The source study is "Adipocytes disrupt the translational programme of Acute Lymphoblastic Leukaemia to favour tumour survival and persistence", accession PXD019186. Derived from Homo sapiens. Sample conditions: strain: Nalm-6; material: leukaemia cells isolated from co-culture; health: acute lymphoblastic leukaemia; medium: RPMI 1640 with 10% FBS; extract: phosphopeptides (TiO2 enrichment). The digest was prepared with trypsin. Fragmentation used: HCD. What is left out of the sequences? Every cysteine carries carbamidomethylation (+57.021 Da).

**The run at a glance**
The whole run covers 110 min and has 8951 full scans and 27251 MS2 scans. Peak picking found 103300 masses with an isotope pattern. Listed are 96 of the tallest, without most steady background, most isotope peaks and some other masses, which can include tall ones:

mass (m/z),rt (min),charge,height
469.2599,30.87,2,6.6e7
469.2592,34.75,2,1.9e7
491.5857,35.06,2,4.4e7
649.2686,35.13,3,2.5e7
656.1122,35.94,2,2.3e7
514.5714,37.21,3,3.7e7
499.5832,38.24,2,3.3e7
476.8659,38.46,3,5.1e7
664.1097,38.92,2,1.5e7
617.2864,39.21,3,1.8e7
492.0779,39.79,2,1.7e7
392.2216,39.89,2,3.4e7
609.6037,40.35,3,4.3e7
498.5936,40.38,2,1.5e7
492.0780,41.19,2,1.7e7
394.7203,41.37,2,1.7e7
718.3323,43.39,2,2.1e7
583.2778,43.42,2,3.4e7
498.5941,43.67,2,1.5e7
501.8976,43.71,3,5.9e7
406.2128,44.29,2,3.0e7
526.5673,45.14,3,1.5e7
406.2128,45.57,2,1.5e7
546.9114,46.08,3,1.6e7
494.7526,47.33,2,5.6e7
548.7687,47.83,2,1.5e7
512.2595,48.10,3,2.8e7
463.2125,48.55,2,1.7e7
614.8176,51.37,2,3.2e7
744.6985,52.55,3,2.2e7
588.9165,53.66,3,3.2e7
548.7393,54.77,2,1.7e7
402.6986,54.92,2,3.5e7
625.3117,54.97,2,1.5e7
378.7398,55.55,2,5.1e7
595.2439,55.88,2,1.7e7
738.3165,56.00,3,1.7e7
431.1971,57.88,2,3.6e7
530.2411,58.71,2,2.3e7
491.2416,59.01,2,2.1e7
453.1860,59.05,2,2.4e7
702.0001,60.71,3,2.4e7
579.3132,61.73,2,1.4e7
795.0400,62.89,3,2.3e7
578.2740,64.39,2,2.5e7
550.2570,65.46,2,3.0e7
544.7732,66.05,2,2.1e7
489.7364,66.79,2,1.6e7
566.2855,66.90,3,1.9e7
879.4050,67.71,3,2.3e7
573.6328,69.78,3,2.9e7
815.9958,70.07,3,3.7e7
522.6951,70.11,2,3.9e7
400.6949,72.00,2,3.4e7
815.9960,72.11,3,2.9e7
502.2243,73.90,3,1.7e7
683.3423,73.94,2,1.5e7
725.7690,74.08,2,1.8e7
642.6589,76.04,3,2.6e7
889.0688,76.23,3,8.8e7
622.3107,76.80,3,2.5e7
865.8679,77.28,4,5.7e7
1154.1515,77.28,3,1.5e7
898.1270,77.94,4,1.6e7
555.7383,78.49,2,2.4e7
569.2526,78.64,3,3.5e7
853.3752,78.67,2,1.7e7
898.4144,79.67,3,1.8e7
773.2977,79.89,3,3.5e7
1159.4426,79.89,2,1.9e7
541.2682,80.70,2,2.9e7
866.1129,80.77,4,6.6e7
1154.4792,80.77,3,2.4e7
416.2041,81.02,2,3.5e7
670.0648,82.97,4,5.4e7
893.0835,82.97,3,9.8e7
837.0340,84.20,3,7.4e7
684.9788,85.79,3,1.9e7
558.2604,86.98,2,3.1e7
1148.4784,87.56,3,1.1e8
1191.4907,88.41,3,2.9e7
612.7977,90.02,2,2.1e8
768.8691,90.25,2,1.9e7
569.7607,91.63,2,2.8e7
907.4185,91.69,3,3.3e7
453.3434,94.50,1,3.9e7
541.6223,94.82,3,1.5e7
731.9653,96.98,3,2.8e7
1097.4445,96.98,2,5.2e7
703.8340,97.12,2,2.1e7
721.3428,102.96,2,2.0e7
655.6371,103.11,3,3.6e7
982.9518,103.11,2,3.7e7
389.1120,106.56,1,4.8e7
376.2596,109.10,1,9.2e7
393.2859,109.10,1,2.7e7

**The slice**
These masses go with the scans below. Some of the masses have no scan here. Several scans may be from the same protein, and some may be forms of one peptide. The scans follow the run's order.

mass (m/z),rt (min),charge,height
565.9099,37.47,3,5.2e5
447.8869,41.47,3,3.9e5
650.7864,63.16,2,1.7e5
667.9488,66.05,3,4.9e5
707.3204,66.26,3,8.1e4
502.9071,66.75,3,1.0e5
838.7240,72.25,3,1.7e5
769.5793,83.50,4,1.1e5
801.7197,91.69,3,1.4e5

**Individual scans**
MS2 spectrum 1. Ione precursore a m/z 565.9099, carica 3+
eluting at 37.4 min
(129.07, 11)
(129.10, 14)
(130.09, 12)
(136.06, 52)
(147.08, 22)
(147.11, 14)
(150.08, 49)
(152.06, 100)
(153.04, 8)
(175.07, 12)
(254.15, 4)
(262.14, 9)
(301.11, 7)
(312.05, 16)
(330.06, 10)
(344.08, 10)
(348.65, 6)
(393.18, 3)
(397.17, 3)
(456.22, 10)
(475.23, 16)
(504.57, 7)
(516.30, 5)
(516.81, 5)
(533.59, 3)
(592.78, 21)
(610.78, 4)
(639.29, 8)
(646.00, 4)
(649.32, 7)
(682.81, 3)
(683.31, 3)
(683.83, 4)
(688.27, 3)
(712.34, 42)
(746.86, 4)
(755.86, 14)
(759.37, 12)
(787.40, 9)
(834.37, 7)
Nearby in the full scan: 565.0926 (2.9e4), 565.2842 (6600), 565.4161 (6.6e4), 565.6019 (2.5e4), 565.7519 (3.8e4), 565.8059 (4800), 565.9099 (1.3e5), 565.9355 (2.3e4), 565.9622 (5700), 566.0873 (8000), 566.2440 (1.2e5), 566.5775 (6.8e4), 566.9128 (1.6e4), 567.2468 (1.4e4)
Top hit: SSGS(ph)LGHRPSQEMDK
Confidence: 99%
Ions assigned:
(129.07, 11) = unassigned
(129.10, 14) = y1-18
(130.09, 12) = y1-17
(136.06, 52) = unassigned
(147.08, 22) = a2
(147.11, 14) = y1
(150.08, 49) = unassigned
(152.06, 100) = unassigned
(153.04, 8) = unassigned
(175.07, 12) = b2
(254.15, 4) = unassigned
(262.14, 9) = y2
(301.11, 7) = b4-98
(312.05, 16) = unassigned
(330.06, 10) = unassigned
(344.08, 10) = unassigned
(348.65, 6) = unassigned
(393.18, 3) = y3
(397.17, 3) = unassigned
(456.22, 10) = unassigned
(475.23, 16) = unassigned
(504.57, 7) = unassigned
(516.30, 5) = unassigned
(516.81, 5) = unassigned
(533.59, 3) = unassigned
(592.78, 21) = y10(2+)
(610.78, 4) = unassigned
(639.29, 8) = unassigned
(646.00, 4) = unassigned
(649.32, 7) = y11(2+)
(682.81, 3) = unassigned
(683.31, 3) = unassigned
(683.83, 4) = y12-98(2+)
(688.27, 3) = unassigned
(712.34, 42) = y13-98(2+)
(746.86, 4) = unassigned
(755.86, 14) = y14-98(2+)
(759.37, 12) = unassigned
(787.40, 9) = unassigned
(834.37, 7) = y7

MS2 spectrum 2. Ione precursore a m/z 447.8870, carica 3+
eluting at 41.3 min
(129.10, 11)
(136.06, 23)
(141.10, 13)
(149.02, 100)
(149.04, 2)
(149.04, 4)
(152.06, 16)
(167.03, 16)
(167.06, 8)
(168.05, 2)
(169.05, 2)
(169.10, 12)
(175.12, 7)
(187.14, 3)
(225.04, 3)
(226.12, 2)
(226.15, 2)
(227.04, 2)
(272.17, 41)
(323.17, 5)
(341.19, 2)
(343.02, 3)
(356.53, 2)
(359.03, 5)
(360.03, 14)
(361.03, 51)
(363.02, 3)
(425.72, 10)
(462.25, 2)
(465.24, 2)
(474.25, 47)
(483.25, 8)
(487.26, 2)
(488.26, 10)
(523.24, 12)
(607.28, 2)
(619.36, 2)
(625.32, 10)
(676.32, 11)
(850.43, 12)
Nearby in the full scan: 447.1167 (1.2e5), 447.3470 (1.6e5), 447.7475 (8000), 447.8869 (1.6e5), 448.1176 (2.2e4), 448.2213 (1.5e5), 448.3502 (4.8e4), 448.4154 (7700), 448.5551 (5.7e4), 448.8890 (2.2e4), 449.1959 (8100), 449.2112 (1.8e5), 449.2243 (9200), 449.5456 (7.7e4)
Top hit: KPAPPQHFS(ph)PR
Confidence: 99%
Ions assigned:
(129.10, 11) = unassigned
(136.06, 23) = unassigned
(141.10, 13) = unassigned
(149.02, 100) = unassigned
(149.04, 2) = unassigned
(149.04, 4) = unassigned
(152.06, 16) = unassigned
(167.03, 16) = unassigned
(167.06, 8) = unassigned
(168.05, 2) = unassigned
(169.05, 2) = unassigned
(169.10, 12) = unassigned
(175.12, 7) = y1
(187.14, 3) = unassigned
(225.04, 3) = unassigned
(226.12, 2) = unassigned
(226.15, 2) = b2
(227.04, 2) = unassigned
(272.17, 41) = y2
(323.17, 5) = int PPQ
(341.19, 2) = y3-98
(343.02, 3) = unassigned
(356.53, 2) = unassigned
(359.03, 5) = unassigned
(360.03, 14) = unassigned
(361.03, 51) = unassigned
(363.02, 3) = unassigned
(425.72, 10) = y7-98(2+)
(462.25, 2) = unassigned
(465.24, 2) = unassigned
(474.25, 47) = y8-98(2+)
(483.25, 8) = unassigned
(487.26, 2) = unassigned
(488.26, 10) = y4-98
(523.24, 12) = y8(2+)
(607.28, 2) = y10(2+)
(619.36, 2) = b6
(625.32, 10) = y5-98
(676.32, 11) = unassigned
(850.43, 12) = y7-98

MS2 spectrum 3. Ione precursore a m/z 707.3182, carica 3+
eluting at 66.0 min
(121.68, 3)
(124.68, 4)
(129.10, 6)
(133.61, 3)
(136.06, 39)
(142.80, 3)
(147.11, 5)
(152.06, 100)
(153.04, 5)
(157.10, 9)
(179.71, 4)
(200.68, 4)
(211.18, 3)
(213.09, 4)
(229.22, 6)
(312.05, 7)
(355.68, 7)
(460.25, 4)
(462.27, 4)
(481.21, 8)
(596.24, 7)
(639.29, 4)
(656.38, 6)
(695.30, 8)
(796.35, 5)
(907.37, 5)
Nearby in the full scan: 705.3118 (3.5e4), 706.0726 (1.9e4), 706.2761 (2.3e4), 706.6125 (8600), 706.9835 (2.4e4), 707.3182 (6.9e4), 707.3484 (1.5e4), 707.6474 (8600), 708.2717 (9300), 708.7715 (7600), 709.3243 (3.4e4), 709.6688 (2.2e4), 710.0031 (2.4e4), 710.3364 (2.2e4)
Top hit: unknown

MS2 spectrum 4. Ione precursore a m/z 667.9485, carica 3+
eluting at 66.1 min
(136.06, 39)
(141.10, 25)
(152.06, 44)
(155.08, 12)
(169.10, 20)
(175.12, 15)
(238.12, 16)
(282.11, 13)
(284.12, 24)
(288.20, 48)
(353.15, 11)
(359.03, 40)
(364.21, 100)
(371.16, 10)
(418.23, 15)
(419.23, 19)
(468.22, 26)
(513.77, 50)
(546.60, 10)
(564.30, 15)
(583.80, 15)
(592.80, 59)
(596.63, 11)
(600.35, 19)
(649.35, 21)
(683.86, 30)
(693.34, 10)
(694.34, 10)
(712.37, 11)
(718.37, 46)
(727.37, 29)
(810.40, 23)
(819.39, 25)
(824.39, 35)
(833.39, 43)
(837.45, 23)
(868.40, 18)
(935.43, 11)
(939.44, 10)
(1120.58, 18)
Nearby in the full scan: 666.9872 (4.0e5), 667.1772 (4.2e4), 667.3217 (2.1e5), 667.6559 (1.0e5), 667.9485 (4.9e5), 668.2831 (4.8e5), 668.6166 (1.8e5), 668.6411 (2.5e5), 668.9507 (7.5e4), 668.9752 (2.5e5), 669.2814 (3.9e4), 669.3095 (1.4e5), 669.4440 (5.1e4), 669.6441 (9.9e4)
Top hit: APS(ph)DSS(ph)LGTPSDGRPELR
Confidence: 70%
Competing matches: APSDS(ph)S(ph)LGTPSDGRPELR, 25%
The peaks do not settle the modification site.
Ions assigned, taking the likeliest candidate:
(136.06, 39) = unassigned
(141.10, 25) = a2
(152.06, 44) = unassigned
(155.08, 12) = unassigned
(169.10, 20) = b2
(175.12, 15) = y1
(238.12, 16) = b3-98
(282.11, 13) = unassigned
(284.12, 24) = unassigned
(288.20, 48) = y2
(353.15, 11) = b4-98
(359.03, 40) = unassigned
(364.21, 100) = y6(2+)
(371.16, 10) = unassigned
(418.23, 15) = unassigned
(419.23, 19) = unassigned
(468.22, 26) = unassigned
(513.77, 50) = y9(2+)
(546.60, 10) = unassigned
(564.30, 15) = y10(2+)
(583.80, 15) = y11-18(2+)
(592.80, 59) = y11(2+)
(596.63, 11) = unassigned
(600.35, 19) = unassigned
(649.35, 21) = y12(2+)
(683.86, 30) = y13-98(2+)
(693.34, 10) = unassigned
(694.34, 10) = unassigned
(712.37, 11) = unassigned
(718.37, 46) = unassigned
(727.37, 29) = y14-98(2+)
(810.40, 23) = unassigned
(819.39, 25) = unassigned
(824.39, 35) = unassigned
(833.39, 43) = unassigned
(837.45, 23) = unassigned
(868.40, 18) = unassigned
(935.43, 11) = unassigned
(939.44, 10) = unassigned
(1120.58, 18) = unassigned

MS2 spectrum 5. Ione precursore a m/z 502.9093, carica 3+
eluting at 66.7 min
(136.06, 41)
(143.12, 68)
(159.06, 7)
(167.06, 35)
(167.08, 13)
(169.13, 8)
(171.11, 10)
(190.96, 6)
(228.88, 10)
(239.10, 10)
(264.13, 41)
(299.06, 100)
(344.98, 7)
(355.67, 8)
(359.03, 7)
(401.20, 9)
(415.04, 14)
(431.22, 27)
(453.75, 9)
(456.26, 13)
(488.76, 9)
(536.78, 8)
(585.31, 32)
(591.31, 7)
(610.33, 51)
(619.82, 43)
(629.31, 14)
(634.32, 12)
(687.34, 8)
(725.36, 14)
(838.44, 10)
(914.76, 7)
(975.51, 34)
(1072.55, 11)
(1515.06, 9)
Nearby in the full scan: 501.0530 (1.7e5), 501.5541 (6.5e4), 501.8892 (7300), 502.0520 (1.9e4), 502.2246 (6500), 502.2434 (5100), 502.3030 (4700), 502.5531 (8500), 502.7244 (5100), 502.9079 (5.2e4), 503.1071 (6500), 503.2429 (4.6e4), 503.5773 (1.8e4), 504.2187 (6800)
Top hit: AVS(ph)PPHLDGPPSPR
Confidence: 99%
Ions assigned:
(136.06, 41) = unassigned
(143.12, 68) = a2
(159.06, 7) = unassigned
(167.06, 35) = unassigned
(167.08, 13) = unassigned
(169.13, 8) = unassigned
(171.11, 10) = b2
(190.96, 6) = unassigned
(228.88, 10) = unassigned
(239.10, 10) = unassigned
(264.13, 41) = unassigned
(299.06, 100) = unassigned
(344.98, 7) = unassigned
(355.67, 8) = unassigned
(359.03, 7) = unassigned
(401.20, 9) = unassigned
(415.04, 14) = unassigned
(431.22, 27) = unassigned
(453.75, 9) = unassigned
(456.26, 13) = y4
(488.76, 9) = unassigned
(536.78, 8) = y10(2+)
(585.31, 32) = y11(2+)
(591.31, 7) = unassigned
(610.33, 51) = y6
(619.82, 43) = y12-98(2+)
(629.31, 14) = unassigned
(634.32, 12) = unassigned
(687.34, 8) = unassigned
(725.36, 14) = y7
(838.44, 10) = y8
(914.76, 7) = unassigned
(975.51, 34) = y9
(1072.55, 11) = y10
(1515.06, 9) = unassigned

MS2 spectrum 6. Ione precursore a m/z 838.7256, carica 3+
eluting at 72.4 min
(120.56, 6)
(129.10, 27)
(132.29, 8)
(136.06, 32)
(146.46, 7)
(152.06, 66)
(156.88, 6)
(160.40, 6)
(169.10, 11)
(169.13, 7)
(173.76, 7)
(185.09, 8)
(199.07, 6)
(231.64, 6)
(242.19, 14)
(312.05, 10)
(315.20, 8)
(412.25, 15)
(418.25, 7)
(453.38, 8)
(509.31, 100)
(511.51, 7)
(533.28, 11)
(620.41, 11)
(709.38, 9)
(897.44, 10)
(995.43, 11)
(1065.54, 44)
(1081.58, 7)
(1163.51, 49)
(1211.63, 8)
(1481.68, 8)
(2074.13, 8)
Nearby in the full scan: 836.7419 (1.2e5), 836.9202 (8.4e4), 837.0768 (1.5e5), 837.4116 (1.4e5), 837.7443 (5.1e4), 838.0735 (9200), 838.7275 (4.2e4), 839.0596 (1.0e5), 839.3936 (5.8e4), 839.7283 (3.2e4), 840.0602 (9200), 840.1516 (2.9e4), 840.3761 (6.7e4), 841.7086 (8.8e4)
Top hit: LKS(ph)PVLSNTTTEPASTMS(ph)PPPAK
Confidence: 70%
Competing matches: something else, 30%
Ions assigned:
(120.56, 6) = unassigned
(129.10, 27) = y1-18
(132.29, 8) = unassigned
(136.06, 32) = unassigned
(146.46, 7) = unassigned
(152.06, 66) = unassigned
(156.88, 6) = unassigned
(160.40, 6) = unassigned
(169.10, 11) = int PA
(169.13, 7) = unassigned
(173.76, 7) = unassigned
(185.09, 8) = unassigned
(199.07, 6) = unassigned
(231.64, 6) = unassigned
(242.19, 14) = b2
(312.05, 10) = unassigned
(315.20, 8) = y3
(412.25, 15) = y4
(418.25, 7) = unassigned
(453.38, 8) = unassigned
(509.31, 100) = y5
(511.51, 7) = unassigned
(533.28, 11) = y11-98(2+)
(620.41, 11) = b6-98
(709.38, 9) = y7-98
(897.44, 10) = y9-98
(995.43, 11) = y9
(1065.54, 44) = y11-98
(1081.58, 7) = unassigned
(1163.51, 49) = y11
(1211.63, 8) = unassigned
(1481.68, 8) = unassigned
(2074.13, 8) = unassigned

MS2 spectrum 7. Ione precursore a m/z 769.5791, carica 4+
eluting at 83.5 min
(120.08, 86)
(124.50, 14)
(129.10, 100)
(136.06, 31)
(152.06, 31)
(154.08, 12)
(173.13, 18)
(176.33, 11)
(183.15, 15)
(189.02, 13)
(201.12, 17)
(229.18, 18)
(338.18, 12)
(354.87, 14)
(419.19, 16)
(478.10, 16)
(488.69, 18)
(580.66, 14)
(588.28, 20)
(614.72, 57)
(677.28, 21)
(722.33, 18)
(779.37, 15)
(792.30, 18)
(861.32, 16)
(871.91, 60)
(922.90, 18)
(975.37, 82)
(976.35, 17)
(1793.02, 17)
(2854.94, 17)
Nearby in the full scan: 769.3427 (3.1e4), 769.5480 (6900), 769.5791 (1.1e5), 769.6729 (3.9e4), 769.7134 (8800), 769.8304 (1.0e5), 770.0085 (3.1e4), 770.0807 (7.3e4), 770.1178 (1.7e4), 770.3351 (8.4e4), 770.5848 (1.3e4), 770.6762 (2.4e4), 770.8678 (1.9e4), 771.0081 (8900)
Top hit: TVKPVENKDDDDSIADFLNS(ph)DEEEDR
Confidence: 90%
Ions assigned:
(120.08, 86) = imm(F)
(124.50, 14) = unassigned
(129.10, 100) = unassigned
(136.06, 31) = unassigned
(152.06, 31) = unassigned
(154.08, 12) = unassigned
(173.13, 18) = a2
(176.33, 11) = unassigned
(183.15, 15) = unassigned
(189.02, 13) = unassigned
(201.12, 17) = b2
(229.18, 18) = unassigned
(338.18, 12) = unassigned
(354.87, 14) = unassigned
(419.19, 16) = y3
(478.10, 16) = unassigned
(488.69, 18) = unassigned
(580.66, 14) = unassigned
(588.28, 20) = unassigned
(614.72, 57) = unassigned
(677.28, 21) = y5
(722.33, 18) = b13(2+)
(779.37, 15) = unassigned
(792.30, 18) = y6
(861.32, 16) = y7-98
(871.91, 60) = b16(2+)
(922.90, 18) = unassigned
(975.37, 82) = y16(2+)
(976.35, 17) = unassigned
(1793.02, 17) = unassigned
(2854.94, 17) = unassigned

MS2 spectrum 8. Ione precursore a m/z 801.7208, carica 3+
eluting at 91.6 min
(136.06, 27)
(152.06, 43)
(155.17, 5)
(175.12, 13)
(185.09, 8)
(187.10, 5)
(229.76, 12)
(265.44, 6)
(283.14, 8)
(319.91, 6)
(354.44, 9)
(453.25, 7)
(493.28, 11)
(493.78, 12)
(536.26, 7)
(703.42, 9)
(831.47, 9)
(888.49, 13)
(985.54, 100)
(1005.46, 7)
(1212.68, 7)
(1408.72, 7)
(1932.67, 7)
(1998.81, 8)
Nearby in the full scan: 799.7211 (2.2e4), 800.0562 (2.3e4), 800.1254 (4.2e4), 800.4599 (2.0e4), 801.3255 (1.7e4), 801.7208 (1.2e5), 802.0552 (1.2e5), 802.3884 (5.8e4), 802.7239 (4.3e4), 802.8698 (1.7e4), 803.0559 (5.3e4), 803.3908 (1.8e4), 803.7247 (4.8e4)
Top hit: NGPALGGLSCS(ph)PNLPGQTTVQVR
Confidence: 70%
Competing matches: NGPALGGLS(ph)CSPNLPGQTTVQVR, 20%
The peaks do not settle the modification site.
Ions assigned, taking the likeliest candidate:
(136.06, 27) = unassigned
(152.06, 43) = unassigned
(155.17, 5) = unassigned
(175.12, 13) = y1
(185.09, 8) = unassigned
(187.10, 5) = unassigned
(229.76, 12) = unassigned
(265.44, 6) = unassigned
(283.14, 8) = unassigned
(319.91, 6) = unassigned
(354.44, 9) = unassigned
(453.25, 7) = b5
(493.28, 11) = y9(2+)
(493.78, 12) = y9(2+) isotope
(536.26, 7) = unassigned
(703.42, 9) = y6
(831.47, 9) = y7
(888.49, 13) = y8
(985.54, 100) = y9
(1005.46, 7) = unassigned
(1212.68, 7) = y11
(1408.72, 7) = unassigned
(1932.67, 7) = unassigned
(1998.81, 8) = unassigned

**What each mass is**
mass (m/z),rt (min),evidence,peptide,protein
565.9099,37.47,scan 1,SSGS(ph)LGHRPSQEMDK,CEP170
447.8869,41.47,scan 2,KPAPPQHFS(ph)PR,USP36
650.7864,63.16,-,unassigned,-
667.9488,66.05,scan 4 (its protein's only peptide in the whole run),APS(ph)DSS(ph)LGTPSDGRPELR (site uncertain),TRIP10 (rests on one peptide)
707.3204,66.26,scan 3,unassigned,-
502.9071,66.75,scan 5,AVS(ph)PPHLDGPPSPR,PML
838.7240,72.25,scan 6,LKS(ph)PVLSNTTTEPASTMS(ph)PPPAK (uncertain),"USP36, if the peptide is right"
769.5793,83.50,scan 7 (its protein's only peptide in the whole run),TVKPVENKDDDDSIADFLNS(ph)DEEEDR,ZNHIT3 (rests on one peptide)
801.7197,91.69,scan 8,NGPALGGLSCS(ph)PNLPGQTTVQVR (site uncertain),MEX3C